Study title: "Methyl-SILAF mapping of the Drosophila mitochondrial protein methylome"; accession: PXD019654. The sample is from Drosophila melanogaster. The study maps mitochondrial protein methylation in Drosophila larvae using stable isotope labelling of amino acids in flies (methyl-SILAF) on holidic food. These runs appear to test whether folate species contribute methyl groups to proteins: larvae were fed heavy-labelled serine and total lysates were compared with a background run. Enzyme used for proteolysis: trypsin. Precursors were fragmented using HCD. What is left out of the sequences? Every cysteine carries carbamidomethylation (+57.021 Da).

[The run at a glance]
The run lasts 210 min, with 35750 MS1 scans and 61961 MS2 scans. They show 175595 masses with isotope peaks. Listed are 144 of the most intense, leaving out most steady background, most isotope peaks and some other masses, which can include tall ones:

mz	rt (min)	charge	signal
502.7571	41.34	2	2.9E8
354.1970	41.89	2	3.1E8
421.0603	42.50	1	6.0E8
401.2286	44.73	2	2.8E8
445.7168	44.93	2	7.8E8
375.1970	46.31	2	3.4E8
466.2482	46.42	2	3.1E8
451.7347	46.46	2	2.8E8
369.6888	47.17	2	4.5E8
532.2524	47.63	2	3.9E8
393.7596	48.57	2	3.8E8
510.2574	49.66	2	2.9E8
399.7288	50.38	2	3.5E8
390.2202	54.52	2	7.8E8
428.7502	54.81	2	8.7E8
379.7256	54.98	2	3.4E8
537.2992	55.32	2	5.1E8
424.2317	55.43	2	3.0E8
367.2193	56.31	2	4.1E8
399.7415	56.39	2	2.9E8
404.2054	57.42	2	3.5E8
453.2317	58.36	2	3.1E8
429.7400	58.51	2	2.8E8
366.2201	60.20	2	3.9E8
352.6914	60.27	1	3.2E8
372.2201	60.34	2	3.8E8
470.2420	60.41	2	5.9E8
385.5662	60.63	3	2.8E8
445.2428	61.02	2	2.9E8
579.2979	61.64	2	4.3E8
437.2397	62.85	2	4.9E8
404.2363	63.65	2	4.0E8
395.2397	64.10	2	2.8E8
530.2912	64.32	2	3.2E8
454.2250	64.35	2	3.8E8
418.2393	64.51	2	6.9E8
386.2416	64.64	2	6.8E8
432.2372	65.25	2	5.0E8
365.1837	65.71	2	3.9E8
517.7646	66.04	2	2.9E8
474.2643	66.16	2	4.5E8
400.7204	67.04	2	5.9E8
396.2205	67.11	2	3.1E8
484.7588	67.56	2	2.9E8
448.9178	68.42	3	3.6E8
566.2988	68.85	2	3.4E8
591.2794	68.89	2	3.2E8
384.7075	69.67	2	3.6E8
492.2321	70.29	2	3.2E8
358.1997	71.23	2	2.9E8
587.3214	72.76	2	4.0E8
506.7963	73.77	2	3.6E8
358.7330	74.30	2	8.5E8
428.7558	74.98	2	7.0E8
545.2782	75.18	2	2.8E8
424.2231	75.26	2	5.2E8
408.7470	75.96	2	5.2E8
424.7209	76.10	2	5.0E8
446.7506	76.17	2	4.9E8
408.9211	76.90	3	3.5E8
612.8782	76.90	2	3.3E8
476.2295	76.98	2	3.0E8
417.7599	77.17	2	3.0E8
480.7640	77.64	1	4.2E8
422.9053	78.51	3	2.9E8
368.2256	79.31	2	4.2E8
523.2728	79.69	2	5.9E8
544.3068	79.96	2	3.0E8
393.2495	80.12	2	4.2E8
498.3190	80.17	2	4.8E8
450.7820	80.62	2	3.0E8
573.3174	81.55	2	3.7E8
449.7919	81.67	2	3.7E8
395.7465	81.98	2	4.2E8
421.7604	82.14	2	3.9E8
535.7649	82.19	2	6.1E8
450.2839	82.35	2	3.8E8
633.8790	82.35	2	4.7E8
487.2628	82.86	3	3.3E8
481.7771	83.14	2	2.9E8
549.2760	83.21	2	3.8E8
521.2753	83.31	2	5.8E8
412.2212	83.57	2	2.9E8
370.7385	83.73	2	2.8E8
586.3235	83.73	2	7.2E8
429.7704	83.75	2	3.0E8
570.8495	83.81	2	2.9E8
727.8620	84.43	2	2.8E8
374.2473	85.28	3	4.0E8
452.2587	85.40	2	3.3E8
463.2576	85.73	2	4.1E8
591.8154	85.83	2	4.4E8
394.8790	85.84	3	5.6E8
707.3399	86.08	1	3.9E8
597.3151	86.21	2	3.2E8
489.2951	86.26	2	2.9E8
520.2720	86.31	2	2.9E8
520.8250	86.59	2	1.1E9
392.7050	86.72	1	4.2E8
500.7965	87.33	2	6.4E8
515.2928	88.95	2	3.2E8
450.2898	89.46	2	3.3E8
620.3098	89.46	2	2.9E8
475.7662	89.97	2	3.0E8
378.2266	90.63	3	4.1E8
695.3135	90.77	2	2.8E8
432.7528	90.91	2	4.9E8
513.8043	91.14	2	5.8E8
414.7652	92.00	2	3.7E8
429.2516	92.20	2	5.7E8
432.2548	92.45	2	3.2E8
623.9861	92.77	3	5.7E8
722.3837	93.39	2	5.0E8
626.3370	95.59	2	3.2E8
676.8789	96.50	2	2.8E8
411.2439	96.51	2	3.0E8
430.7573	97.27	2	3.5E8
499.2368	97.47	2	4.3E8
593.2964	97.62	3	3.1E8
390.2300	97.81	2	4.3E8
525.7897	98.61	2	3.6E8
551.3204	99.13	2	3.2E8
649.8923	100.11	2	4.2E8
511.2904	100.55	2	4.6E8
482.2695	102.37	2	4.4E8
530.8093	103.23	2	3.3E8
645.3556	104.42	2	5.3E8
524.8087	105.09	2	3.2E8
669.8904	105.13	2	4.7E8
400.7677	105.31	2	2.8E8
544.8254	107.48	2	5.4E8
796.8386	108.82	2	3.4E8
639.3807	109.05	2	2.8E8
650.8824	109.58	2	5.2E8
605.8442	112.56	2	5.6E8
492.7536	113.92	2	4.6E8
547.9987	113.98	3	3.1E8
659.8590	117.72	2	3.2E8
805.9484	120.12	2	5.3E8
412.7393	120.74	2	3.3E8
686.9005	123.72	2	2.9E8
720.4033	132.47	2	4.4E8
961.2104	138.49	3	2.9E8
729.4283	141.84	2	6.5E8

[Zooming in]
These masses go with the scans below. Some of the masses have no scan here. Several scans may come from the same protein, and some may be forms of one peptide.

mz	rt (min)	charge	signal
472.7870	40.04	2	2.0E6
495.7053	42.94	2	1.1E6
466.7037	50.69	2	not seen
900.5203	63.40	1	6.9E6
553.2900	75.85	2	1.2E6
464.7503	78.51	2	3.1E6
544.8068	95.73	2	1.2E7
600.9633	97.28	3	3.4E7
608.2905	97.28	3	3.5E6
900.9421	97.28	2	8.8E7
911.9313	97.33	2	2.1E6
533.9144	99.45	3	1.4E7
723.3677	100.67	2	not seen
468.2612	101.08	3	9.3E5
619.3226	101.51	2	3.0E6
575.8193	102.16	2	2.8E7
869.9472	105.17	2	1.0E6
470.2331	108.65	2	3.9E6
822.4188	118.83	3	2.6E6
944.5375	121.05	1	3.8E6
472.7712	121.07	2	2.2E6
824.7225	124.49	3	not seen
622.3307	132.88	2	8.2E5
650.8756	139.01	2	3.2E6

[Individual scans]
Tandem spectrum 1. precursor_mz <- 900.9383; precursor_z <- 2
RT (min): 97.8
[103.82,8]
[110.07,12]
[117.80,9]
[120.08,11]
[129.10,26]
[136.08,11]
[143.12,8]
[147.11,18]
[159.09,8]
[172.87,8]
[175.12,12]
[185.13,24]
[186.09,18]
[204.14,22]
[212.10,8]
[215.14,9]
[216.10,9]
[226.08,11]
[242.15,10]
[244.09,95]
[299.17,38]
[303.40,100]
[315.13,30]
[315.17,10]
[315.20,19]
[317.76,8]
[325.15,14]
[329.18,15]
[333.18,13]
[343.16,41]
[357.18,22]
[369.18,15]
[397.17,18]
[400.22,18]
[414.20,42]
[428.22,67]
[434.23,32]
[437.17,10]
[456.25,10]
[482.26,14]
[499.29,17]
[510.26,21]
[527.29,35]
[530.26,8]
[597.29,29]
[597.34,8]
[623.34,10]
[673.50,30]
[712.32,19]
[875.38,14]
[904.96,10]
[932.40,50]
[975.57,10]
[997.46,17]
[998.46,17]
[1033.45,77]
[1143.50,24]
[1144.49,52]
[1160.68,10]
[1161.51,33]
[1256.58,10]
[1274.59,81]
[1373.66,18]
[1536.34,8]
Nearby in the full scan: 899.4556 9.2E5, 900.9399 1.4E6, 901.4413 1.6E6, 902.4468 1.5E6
Shortlist:
  IANEVLQTGYDYTEGK: 99%
Protein: ATP synthase subunit gamma, mitochondrial (ATPsyngamma, O01666)
Peak annotations:
244.09 → internal-NE
1274.59 → y11
1033.45 → y9
428.22 → b4
1144.49 → y10-NH3
932.40 → y8
414.20 → internal-ANEV
343.16 → internal-NEV
299.17 → b3
527.29 → b5
1161.51 → y10
434.23 → y4
315.13 → internal-ANE
597.29 → y5
129.10 → y1-H2O
185.13 → b2
1143.50 → y10-H2O
204.14 → y2
510.26 → b5-NH3
712.32 → y6
1373.66 → y12
400.22 → a4
186.09 → internal-AN
147.11 → y1
499.29 → a5
325.15 → internal-NEV-H2O
875.38 → y7
333.18 → y3
136.08 → immonium Y
226.08 → internal-NE-H2O
623.34 → b6-NH3
437.17 → internal-TGYD
456.25 → internal-NEVL
315.17 → y3-H2O
242.15 → internal-LQ
1256.58 → y11-H2O
216.10 → internal-NE-CO

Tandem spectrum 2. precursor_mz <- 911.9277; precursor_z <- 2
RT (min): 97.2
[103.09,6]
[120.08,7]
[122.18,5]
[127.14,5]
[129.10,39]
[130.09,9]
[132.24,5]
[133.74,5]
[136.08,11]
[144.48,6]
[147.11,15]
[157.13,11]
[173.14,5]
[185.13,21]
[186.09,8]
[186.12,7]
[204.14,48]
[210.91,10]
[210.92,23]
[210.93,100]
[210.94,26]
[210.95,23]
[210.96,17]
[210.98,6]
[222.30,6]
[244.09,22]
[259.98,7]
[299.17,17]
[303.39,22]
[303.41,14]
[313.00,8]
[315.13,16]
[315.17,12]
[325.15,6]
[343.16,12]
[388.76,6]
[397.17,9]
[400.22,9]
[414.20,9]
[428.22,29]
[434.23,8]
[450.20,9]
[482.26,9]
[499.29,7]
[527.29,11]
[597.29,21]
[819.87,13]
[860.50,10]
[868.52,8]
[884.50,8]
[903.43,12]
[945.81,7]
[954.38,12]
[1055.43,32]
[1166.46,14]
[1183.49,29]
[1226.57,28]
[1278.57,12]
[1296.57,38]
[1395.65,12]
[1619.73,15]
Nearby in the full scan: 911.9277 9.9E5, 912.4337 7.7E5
Against scan 1, the neutral mass is about 21.98 Da heavier. Shared peaks include that scan's b2, b3, b4, b5, y1, y2, y4 and y5. Shifted by that mass: scan 1's y8 to 954.38, y9 to 1055.43, y10 to 1183.49, y11 to 1296.57, y12 to 1395.65.
Shortlist:
  IANEVLQTGYDYTEGK plus a sodium ion in place of a proton (+21.982 Da), site not determined: 90%
Protein: ATP synthase subunit gamma, mitochondrial (ATPsyngamma, O01666)
Peak annotations:
204.14 → y2
129.10 → y1-H2O
1296.57 → y11
1055.43 → y9
1183.49 → y10
428.22 → b4
1226.57 → b11
244.09 → internal-NE
597.29 → y5
185.13 → b2
299.17 → b3
315.13 → internal-ANE
1619.73 → b14
147.11 → y1
1166.46 → y10-NH3
819.87 → y14²⁺
954.38 → y8
315.17 → y3-H2O
343.16 → internal-NEV
1395.65 → y12
1278.57 → y11-H2O
157.13 → a2
136.08 → immonium Y
527.29 → b5
414.20 → internal-ANEV
400.22 → a4
130.09 → y1-NH3
450.20 → internal-QTGY
434.23 → y4
186.09 → internal-AN
499.29 → a5
186.12 → y2-H2O
325.15 → internal-NEV-H2O

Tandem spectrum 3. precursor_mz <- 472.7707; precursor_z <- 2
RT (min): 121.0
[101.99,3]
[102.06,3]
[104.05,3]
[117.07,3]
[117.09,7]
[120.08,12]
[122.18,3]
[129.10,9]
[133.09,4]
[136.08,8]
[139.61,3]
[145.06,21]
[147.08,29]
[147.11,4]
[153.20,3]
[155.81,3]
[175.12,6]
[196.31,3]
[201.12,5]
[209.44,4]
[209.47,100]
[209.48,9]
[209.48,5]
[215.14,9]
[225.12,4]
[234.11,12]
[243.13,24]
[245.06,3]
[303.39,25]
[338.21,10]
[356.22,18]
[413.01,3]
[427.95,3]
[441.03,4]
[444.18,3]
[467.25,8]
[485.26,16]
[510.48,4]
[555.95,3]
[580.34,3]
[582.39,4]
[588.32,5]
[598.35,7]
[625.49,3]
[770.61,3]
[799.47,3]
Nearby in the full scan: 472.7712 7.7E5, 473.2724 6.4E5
Shortlist:
  ELIEIISGA: 99%
Protein: ATP synthase subunit gamma, mitochondrial (ATPsyngamma, O01666)
Peak annotations:
147.08 → y2
243.13 → b2
356.22 → b3
485.26 → b4
234.11 → y3
338.21 → b3-H2O
215.14 → a2
467.25 → b4-H2O
598.35 → b5
225.12 → b2-H2O
580.34 → b5-H2O
102.06 → a1

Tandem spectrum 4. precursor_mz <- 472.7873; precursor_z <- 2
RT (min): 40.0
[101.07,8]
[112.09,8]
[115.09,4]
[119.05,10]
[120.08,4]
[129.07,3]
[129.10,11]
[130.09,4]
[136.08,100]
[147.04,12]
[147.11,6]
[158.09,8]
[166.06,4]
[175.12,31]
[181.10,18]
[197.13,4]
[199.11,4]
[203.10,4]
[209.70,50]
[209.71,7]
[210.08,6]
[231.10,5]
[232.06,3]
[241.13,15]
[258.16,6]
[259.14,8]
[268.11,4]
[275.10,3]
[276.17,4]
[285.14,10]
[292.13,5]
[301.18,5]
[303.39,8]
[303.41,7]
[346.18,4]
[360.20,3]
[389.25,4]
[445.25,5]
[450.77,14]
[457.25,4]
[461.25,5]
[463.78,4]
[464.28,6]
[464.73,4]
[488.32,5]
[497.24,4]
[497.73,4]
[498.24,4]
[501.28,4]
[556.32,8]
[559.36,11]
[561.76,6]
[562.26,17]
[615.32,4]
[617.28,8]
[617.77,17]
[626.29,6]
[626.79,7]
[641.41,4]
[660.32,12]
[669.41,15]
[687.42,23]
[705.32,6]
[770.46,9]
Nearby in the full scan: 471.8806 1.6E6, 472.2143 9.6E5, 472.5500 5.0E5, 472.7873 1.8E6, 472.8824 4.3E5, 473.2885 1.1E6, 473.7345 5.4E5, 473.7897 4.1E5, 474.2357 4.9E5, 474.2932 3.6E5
Shortlist:
  TRQAVITR: 99%
Protein: ATP synthase subunit gamma, mitochondrial (ATPsyngamma, O01666)
Peak annotations:
175.12 → y1
687.42 → y6
241.13 → b2-NH3
669.41 → b6
559.36 → y5
770.46 → b7
112.09 → immonium R-NH3
158.09 → y1-NH3
556.32 → b5
259.14 → y2-NH3
101.07 → immonium Q
258.16 → b2
464.28 → p-NH3²⁺
488.32 → y4
641.41 → a6
276.17 → y2
389.25 → y3
457.25 → b4
463.78 → p-H2O²⁺

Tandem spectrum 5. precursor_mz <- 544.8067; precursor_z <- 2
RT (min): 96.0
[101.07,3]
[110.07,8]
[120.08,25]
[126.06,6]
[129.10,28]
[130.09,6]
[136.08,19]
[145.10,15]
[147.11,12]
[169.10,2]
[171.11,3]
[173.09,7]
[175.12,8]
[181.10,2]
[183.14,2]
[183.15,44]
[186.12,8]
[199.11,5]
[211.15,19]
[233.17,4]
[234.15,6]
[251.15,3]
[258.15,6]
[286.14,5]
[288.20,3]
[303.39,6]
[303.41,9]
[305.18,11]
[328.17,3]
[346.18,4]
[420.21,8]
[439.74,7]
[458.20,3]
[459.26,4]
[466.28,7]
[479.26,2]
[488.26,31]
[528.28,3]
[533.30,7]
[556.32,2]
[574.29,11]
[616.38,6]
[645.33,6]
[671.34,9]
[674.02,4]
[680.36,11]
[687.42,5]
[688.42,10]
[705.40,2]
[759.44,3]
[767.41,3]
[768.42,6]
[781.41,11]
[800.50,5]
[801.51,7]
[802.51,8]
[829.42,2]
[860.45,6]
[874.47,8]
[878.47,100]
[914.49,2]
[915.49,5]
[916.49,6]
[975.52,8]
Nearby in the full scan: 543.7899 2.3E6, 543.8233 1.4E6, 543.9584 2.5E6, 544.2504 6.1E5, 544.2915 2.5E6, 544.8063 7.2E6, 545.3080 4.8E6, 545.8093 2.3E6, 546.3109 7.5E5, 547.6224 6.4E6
Shortlist:
  LPPTFLDASK: 99%
Protein: ATP synthase subunit gamma, mitochondrial (ATPsyngamma, O01666)
Peak annotations:
878.47 → y8
183.15 → a2
488.26 → y9²⁺
129.10 → y1-H2O
120.08 → immonium F
211.15 → b2
147.11 → y1
680.36 → y6
781.41 → y7
305.18 → y3
574.29 → internal-PTFLD
671.34 → internal-PPTFLD
420.21 → y4
975.52 → y9
439.74 → y8²⁺
533.30 → y5
860.45 → y8-H2O
258.15 → y5-H2O²⁺
130.09 → y1-NH3
234.15 → y2
645.33 → internal-PTFLDA
199.11 → internal-PT
346.18 → internal-PTF
459.26 → internal-PTFL
171.11 → internal-PT-CO
328.17 → internal-PTF-H2O
556.32 → b5
181.10 → internal-PT-H2O
479.26 → y9-H2O²⁺
Probable second peptide in the scan: DGILAALKER (2+, m/z 543.32): y1 175.12, b3 286.14, y5 616.38, y6 687.42, y7 800.50

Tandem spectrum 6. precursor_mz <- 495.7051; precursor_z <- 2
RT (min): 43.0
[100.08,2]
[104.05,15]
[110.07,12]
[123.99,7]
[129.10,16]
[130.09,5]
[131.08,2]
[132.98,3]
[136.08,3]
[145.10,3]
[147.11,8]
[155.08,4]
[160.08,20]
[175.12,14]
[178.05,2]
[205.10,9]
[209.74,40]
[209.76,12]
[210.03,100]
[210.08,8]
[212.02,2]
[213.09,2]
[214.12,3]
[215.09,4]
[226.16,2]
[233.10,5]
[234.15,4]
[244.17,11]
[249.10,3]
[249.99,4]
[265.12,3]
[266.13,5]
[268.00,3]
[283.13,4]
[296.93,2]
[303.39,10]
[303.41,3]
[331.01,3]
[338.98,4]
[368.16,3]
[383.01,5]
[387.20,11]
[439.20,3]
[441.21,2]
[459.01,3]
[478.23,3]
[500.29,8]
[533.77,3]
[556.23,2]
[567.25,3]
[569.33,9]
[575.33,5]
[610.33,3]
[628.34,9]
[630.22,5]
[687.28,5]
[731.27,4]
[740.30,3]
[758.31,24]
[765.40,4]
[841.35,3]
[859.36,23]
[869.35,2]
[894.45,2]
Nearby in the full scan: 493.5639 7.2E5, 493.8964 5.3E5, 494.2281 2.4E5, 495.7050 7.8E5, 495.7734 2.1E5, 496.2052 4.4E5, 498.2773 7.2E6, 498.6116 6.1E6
Shortlist:
  MTAMDNASK and a sodium ion in place of a proton (+21.982 Da), position not fixed by the fragments: 90%
Protein: ATP synthase subunit gamma, mitochondrial (ATPsyngamma, O01666)
Peak annotations:
758.31 → y7
859.36 → y8
129.10 → y1-H2O
104.05 → immonium M
205.10 → a2
147.11 → y1
130.09 → y1-NH3
687.28 → y6
233.10 → b2
215.09 → b2-H2O
234.15 → y2
841.35 → y8-H2O
740.30 → y7-H2O
556.23 → y5

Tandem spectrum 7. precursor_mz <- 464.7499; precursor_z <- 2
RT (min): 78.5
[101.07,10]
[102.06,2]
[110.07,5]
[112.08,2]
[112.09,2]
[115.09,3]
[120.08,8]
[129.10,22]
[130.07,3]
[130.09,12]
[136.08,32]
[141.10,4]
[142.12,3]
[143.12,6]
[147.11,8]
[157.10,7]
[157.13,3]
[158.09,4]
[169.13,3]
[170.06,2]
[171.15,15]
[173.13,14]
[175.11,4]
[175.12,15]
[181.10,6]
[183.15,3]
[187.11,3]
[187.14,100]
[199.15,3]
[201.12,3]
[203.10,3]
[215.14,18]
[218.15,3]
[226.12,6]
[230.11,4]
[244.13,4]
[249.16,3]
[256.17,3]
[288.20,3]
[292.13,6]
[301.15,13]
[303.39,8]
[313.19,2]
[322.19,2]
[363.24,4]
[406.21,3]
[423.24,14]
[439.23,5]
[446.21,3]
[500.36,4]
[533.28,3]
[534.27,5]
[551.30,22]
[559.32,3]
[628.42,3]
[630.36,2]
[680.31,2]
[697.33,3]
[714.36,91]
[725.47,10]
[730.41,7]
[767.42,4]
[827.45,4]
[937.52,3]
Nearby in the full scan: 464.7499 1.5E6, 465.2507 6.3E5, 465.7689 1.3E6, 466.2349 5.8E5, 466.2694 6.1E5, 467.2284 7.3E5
Shortlist:
  TLYQTFR: 99%
Protein: Long-chain-fatty-acid--CoA ligase (ACSL1, Q9VVT8)
Peak annotations:
187.14 → a2
714.36 → y5
136.08 → immonium Y
551.30 → y4
215.14 → b2
175.12 → y1
423.24 → y3
101.07 → immonium Q
120.08 → immonium F
292.13 → internal-YQ
534.27 → y4-NH3
230.11 → internal-QT
158.09 → y1-NH3
827.45 → y6
406.21 → y3-NH3
533.28 → y4-H2O
697.33 → y5-NH3
322.19 → y2
112.09 → immonium R-NH3

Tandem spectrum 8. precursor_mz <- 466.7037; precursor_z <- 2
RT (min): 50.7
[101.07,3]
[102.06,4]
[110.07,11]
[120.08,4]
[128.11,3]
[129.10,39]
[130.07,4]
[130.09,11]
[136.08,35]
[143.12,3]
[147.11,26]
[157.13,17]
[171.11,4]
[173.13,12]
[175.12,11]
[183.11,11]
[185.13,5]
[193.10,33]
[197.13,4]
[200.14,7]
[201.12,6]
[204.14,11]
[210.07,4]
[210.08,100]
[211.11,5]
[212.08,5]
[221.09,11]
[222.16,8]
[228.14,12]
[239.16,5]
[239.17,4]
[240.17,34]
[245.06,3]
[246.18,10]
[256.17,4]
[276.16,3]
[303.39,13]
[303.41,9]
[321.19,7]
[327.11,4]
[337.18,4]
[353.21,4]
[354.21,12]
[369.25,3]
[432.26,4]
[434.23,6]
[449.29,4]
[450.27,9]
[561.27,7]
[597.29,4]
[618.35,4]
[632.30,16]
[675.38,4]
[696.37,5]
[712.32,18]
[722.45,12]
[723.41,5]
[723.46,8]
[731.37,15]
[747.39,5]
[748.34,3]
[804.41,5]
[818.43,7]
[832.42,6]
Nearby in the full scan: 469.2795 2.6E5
Against scan 1, this peptide measures about 868.47 Da lighter. Shared peaks include that scan's y1, y2, y4, y5 and y6.
Shortlist:
  GYDYTEGK: 99%
Protein: ATP synthase subunit gamma, mitochondrial (ATPsyngamma, O01666)
Peak annotations:
129.10 → y1-H2O
136.08 → immonium Y
193.10 → a2
147.11 → y1
712.32 → y6
130.09 → y1-NH3
221.09 → b2
204.14 → y2
434.23 → y4
102.06 → immonium E
597.29 → y5

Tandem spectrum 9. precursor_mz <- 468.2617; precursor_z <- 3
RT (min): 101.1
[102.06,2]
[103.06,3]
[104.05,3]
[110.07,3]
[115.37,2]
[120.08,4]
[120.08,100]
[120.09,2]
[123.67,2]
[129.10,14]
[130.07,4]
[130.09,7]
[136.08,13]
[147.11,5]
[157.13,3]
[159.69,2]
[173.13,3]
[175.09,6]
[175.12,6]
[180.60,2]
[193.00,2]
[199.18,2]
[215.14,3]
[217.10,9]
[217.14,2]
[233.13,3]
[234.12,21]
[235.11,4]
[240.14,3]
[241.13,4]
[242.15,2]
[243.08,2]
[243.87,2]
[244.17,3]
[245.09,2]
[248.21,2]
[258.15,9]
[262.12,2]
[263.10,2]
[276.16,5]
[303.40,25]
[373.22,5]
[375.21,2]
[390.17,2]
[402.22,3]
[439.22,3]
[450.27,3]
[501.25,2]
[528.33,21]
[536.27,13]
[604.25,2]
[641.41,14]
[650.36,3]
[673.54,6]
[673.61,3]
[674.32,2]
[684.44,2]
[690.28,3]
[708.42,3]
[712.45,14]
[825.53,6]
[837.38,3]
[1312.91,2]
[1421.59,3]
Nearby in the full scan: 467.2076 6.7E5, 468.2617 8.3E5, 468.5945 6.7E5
Shortlist:
  NFGAGMLALGARPK: 98%
Protein: Long-chain-fatty-acid--CoA ligase (ACSL1, Q9VVT8)
Peak annotations:
120.08 → immonium F
234.12 → a2
528.33 → y5
129.10 → y1-H2O
641.41 → y6
712.45 → y7
130.09 → y1-NH3
825.53 → y8
147.11 → y1
244.17 → y2
104.05 → immonium M
245.09 → b2-NH3
242.15 → internal-ALG
262.12 → b2

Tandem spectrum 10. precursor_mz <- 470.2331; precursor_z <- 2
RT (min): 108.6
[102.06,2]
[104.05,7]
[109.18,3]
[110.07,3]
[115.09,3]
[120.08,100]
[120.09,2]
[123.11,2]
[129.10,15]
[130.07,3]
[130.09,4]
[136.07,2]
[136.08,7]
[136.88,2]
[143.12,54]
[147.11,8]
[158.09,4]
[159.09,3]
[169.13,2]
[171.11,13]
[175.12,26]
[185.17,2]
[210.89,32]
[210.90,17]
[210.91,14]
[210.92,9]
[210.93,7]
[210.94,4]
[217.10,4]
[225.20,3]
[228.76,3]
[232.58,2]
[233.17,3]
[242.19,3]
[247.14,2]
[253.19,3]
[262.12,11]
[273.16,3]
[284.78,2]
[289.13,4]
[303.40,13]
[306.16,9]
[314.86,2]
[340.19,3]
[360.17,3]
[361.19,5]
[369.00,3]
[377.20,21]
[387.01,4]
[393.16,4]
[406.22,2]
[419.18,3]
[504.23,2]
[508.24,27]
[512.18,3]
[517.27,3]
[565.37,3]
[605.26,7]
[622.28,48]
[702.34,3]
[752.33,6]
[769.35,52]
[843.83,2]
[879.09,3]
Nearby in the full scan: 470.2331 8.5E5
Shortlist:
  GLFNMAMR: 99%
Protein: Long-chain-fatty-acid--CoA ligase (ACSL1, Q9VVT8)
Peak annotations:
120.08 → immonium F
143.12 → a2
769.35 → y6
622.28 → y5
508.24 → y4
175.12 → y1
377.20 → y3
171.11 → b2
262.12 → internal-FN
306.16 → y2
605.26 → y5-NH3
104.05 → immonium M
752.33 → y6-NH3
393.16 → internal-FNM
289.13 → y2-NH3
158.09 → y1-NH3
360.17 → y3-NH3

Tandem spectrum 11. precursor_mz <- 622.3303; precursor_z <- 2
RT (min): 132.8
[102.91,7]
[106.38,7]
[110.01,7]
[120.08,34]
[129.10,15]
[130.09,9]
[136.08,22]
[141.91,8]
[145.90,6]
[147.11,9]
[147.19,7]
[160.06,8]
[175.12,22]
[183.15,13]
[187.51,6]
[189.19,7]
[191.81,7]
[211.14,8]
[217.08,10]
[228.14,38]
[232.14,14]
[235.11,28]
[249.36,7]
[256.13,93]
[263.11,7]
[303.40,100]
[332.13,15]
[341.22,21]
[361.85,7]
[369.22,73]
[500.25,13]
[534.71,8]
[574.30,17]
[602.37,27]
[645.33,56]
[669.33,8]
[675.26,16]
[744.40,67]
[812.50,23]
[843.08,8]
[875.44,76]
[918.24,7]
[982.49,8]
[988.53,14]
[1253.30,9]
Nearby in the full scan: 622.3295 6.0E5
Shortlist:
  (+27.99)-NILMVANEVGR: 85%
  anything else: 15%
Protein: ATP synthase subunit gamma, mitochondrial (ATPsyngamma, O01666)
Peak annotations:
256.13 → b2
875.44 → y8
369.22 → b3
744.40 → y7
645.33 → y6
228.14 → a2
175.12 → y1
341.22 → a3
574.30 → y5
232.14 → y2
988.53 → y9
500.25 → b4

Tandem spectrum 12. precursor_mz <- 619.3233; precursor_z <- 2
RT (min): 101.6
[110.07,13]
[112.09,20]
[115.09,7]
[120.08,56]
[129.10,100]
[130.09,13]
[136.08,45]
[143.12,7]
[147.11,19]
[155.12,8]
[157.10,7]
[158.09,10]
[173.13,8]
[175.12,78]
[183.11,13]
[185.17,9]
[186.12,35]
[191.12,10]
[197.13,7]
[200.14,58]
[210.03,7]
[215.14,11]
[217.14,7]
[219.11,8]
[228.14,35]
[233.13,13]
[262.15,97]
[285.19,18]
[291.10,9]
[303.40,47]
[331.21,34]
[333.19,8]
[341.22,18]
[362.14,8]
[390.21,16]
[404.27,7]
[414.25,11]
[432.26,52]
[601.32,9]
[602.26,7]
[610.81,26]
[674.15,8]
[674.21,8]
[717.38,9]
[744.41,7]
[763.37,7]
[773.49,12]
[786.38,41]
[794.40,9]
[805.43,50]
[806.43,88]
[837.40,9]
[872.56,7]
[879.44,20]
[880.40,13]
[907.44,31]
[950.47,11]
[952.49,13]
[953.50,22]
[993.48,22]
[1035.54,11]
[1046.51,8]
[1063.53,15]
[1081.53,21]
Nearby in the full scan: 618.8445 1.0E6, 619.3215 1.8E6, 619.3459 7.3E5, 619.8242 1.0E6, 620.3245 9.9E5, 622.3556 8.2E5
Shortlist:
  RRMMMQSGLK: 25%
  anything else: 75%
Peak annotations:
129.10 → y1-H2O
907.44 → y8-H2O
610.81 → p-NH3²⁺
1081.53 → y9
112.09 → immonium R-NH3
147.11 → y1
1063.53 → y9-H2O
130.09 → y1-NH3
794.40 → y7

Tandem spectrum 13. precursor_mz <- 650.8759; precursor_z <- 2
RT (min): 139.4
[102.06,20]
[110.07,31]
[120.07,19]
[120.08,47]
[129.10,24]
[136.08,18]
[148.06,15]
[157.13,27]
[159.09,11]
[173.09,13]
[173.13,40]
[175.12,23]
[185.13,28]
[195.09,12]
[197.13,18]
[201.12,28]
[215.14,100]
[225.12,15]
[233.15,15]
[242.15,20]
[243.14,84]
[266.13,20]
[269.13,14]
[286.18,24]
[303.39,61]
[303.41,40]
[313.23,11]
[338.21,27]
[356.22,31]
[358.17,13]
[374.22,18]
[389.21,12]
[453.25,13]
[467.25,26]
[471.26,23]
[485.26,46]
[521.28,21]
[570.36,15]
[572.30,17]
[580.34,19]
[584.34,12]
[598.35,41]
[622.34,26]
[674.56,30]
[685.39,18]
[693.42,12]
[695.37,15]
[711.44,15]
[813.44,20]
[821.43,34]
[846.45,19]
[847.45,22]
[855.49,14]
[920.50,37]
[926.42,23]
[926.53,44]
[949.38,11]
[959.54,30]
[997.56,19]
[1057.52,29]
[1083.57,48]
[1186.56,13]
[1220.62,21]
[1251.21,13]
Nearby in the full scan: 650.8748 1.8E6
Compared with scan 3, the neutral mass is about 356.21 Da heavier. The peaks in common include scan 3's b2, b3, b4 and b5.
Shortlist:
  ELIEIISGAAALT: 99%
Protein: ATP synthase subunit gamma, mitochondrial (ATPsyngamma, O01666)
Peak annotations:
215.14 → a2
243.14 → b2
485.26 → b4
926.53 → b9
598.35 → b5
356.22 → b3
338.21 → b3-H2O
467.25 → b4-H2O
286.18 → y3-H2O
102.06 → a1
997.56 → b10
580.34 → b5-H2O
120.07 → y1
685.39 → y8-H2O
572.30 → y7-H2O
570.36 → a5
711.44 → b6
233.15 → y2
225.12 → b2-H2O
855.49 → b8
693.42 → b6-H2O
Probable second peptide in the scan: LSSESLLHYVAQTFAAGR (3+, m/z 650.68): y1 175.12, b2 201.12, y4 374.22, y5 521.28, y6 622.34, y8 821.43, y9 920.50, y10 1083.57, y11 1220.62

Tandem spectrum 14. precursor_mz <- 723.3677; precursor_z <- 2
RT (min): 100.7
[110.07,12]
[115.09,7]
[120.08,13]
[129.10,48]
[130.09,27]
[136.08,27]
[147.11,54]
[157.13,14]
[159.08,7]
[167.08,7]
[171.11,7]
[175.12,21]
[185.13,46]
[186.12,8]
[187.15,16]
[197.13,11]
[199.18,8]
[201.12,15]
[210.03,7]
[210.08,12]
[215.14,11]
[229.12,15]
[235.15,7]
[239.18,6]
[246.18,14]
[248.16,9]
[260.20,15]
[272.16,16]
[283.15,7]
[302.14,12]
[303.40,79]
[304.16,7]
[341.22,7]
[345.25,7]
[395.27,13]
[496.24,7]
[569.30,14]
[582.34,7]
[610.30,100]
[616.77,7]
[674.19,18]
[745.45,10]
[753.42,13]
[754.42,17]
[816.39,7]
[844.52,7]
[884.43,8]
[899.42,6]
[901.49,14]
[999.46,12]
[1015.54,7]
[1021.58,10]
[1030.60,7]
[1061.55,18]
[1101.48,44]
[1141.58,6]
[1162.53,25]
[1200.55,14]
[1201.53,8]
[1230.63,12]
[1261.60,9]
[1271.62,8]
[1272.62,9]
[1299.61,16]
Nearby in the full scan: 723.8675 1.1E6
Shortlist:
  LAVYDSLDSDVVK and a sodium ion in place of a proton (+21.982 Da), position not fixed by the fragments: 90%
Protein: ATP synthase subunit gamma, mitochondrial (ATPsyngamma, O01666)
Peak annotations:
147.11 → y1
129.10 → y1-H2O
185.13 → b2
1101.48 → b10
136.08 → immonium Y
130.09 → y1-NH3
1162.53 → y10
1299.61 → b12
157.13 → a2
1200.55 → b11
246.18 → y2
569.30 → y5
999.46 → y9
1272.62 → a12 13C
1261.60 → y11
884.43 → y8
1271.62 → a12
345.25 → y3

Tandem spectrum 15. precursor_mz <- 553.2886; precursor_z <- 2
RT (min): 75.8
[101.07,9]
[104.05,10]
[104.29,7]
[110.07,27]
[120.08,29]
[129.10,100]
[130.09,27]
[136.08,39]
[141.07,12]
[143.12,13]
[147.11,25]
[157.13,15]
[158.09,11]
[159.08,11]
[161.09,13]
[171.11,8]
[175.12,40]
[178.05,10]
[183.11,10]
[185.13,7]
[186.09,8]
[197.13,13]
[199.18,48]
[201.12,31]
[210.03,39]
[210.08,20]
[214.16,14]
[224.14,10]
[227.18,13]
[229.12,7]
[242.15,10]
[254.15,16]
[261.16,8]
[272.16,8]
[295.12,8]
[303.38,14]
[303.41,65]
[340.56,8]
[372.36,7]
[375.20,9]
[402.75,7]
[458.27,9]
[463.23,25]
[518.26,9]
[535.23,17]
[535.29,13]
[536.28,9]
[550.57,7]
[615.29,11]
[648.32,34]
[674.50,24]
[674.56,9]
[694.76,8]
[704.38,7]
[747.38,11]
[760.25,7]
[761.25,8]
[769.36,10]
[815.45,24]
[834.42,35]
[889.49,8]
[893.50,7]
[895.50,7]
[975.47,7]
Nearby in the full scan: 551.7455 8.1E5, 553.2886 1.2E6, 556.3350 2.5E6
Shortlist:
  GTLSVLCNNK: 99%
Protein: Long-chain-fatty-acid--CoA ligase (ACSL1, Q9VVT8)
Peak annotations:
129.10 → y1-H2O
834.42 → y7
648.32 → y5
130.09 → y1-NH3
147.11 → y1
535.23 → y4
254.15 → b3-H2O
141.07 → b2-H2O
159.08 → b2
747.38 → y6
375.20 → y3
458.27 → b5
272.16 → b3
261.16 → y2

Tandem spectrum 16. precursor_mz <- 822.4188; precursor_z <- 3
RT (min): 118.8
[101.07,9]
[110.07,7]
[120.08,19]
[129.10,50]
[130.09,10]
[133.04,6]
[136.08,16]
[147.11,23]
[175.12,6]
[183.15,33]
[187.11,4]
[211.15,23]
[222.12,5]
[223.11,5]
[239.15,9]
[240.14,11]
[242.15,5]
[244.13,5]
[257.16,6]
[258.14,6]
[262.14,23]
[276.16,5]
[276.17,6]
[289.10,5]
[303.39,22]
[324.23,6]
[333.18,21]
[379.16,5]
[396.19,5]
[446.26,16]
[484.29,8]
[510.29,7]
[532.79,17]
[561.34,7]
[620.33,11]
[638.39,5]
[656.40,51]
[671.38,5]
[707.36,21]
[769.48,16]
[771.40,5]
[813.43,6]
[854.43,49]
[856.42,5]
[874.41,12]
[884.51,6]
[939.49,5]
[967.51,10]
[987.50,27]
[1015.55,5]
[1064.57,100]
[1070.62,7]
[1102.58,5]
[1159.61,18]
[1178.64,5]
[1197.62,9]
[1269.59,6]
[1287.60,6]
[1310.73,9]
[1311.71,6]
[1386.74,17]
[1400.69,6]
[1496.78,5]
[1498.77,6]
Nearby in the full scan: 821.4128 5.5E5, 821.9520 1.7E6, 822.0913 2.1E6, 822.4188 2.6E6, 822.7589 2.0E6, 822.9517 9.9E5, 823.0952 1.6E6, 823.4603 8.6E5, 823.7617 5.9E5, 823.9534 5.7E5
Shortlist:
  FKSVVSYQCSTLPIFSGSTVEK as its M+1 isotope: 90%
Protein: ATP synthase subunit gamma, mitochondrial (ATPsyngamma, O01666)
Peak annotations:
1064.57 → y10
129.10 → y1-H2O
854.43 → y8
147.11 → y1
707.36 → y7
120.08 → immonium F
532.79 → y10²⁺
136.08 → immonium Y
620.33 → y6
967.51 → y9
130.09 → y1-NH3
101.07 → immonium Q
561.34 → b5
1400.69 → b12
1269.59 → b11-H2O
324.23 → internal-LPI
1287.60 → b11
133.04 → immonium C(cam)
258.14 → y2-H2O
276.17 → b2
276.16 → y2
379.16 → internal-SYQ
939.49 → b8

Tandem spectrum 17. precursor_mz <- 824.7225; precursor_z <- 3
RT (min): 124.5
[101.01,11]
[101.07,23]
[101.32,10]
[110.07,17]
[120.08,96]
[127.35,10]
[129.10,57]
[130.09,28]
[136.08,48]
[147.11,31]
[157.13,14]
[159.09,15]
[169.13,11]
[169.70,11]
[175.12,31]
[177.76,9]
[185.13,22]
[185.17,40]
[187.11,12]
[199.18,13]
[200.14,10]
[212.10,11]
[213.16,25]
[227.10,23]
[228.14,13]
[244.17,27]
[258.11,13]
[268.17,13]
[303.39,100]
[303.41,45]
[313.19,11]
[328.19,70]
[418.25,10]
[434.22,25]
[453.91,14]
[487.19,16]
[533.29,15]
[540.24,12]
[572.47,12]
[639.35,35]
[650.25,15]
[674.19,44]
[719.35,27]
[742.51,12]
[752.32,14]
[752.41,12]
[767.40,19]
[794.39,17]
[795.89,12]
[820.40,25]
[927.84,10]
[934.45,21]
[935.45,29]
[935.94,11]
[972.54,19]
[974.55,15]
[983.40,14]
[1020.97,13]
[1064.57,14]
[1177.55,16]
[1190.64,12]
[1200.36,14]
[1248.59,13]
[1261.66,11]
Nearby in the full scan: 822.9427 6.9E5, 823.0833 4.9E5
Shortlist:
  LVDVPEMEYFANQNTGEVCVR as its M+2 isotope: 85%
  anything else: 15%
Protein: Long-chain-fatty-acid--CoA ligase (ACSL1, Q9VVT8)
Peak annotations:
120.08 → immonium F
328.19 → b3
136.08 → immonium Y
185.17 → a2
175.12 → y1
935.45 → y8 13C
719.35 → y6
820.40 → y7
213.16 → b2
434.22 → y3
101.07 → immonium Q
934.45 → y8
487.19 → internal-PEME
533.29 → y4
650.25 → internal-PEMEY

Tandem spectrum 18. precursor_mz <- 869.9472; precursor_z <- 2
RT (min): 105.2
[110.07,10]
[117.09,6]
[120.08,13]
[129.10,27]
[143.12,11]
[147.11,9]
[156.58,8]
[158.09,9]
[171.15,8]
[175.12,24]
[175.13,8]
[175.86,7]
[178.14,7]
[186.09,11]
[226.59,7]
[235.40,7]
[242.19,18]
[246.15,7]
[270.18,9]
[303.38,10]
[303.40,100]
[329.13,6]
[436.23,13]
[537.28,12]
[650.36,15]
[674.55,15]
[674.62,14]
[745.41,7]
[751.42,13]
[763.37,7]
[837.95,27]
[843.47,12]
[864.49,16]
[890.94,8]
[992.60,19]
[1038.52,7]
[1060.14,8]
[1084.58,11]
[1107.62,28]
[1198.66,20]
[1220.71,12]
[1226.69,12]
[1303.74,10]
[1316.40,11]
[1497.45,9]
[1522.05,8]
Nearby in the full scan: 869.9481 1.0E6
Shortlist:
  NAGEM(+15.99)IDKLTLTFNR: 99%
Protein: ATP synthase subunit gamma, mitochondrial (ATPsyngamma, O01666)
Peak annotations:
1107.62 → y9
837.95 → p-CH4SO²⁺
175.12 → y1
992.60 → y8
864.49 → y7
650.36 → y5
436.23 → y3
120.08 → immonium F
751.42 → y6
537.28 → y4
1220.71 → y10
186.09 → b2
1303.74 → y11-CH4SO
158.09 → a2

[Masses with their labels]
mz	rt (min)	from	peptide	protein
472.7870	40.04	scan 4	TRQAVITR	ATPsyngamma
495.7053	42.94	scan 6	MTAMDNASK + a sodium ion in place of a proton (+21.982 Da) (site open)	ATPsyngamma
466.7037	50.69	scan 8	GYDYTEGK	ATPsyngamma
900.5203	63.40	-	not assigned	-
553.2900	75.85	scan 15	GTLSVLCNNK	ACSL1
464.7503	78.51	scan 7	TLYQTFR	ACSL1
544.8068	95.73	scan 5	LPPTFLDASK	ATPsyngamma
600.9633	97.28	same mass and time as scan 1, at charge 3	IANEVLQTGYDYTEGK	ATPsyngamma
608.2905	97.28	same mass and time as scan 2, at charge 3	IANEVLQTGYDYTEGK and a sodium ion in place of a proton (+21.982 Da), position not fixed by the fragments	ATPsyngamma
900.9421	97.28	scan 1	IANEVLQTGYDYTEGK	ATPsyngamma
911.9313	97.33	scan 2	IANEVLQTGYDYTEGK with a sodium ion in place of a proton (+21.982 Da); the site is not settled	ATPsyngamma
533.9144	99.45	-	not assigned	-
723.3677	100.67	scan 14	LAVYDSLDSDVVK with a sodium ion in place of a proton (+21.982 Da) (unlocalised)	ATPsyngamma
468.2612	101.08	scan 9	NFGAGMLALGARPK	ACSL1
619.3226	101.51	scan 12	RRMMMQSGLK (only a guess)	-
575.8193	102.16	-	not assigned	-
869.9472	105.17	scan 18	NAGEM(+15.99)IDKLTLTFNR	ATPsyngamma
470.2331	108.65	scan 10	GLFNMAMR	ACSL1
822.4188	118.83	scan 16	FKSVVSYQCSTLPIFSGSTVEK as its M+1 isotope	ATPsyngamma
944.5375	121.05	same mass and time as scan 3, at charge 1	ELIEIISGA	ATPsyngamma
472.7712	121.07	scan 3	ELIEIISGA	ATPsyngamma
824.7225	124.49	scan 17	LVDVPEMEYFANQNTGEVCVR as its M+2 isotope	ACSL1
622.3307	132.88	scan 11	(+27.99)-NILMVANEVGR	ATPsyngamma
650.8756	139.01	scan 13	ELIEIISGAAALT	ATPsyngamma

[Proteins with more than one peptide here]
- Scans 1, 2, 3, 4, 5, 6, 8, 11, 13, 14, 16 and 18: 11 peptides of ATP synthase subunit gamma, mitochondrial (ATPsyngamma, O01666). These scans cover residues 147-183, 189-210, 214-226 and 253-297 of its 297 residues.
- Scans 7, 9, 10, 15 and 17: 5 peptides of Long-chain-fatty-acid--CoA ligase (ACSL1, Q9VVT8). These scans cover residues 103-109, 145-158, 395-402, 498-518 and 626-635 of its 704 residues.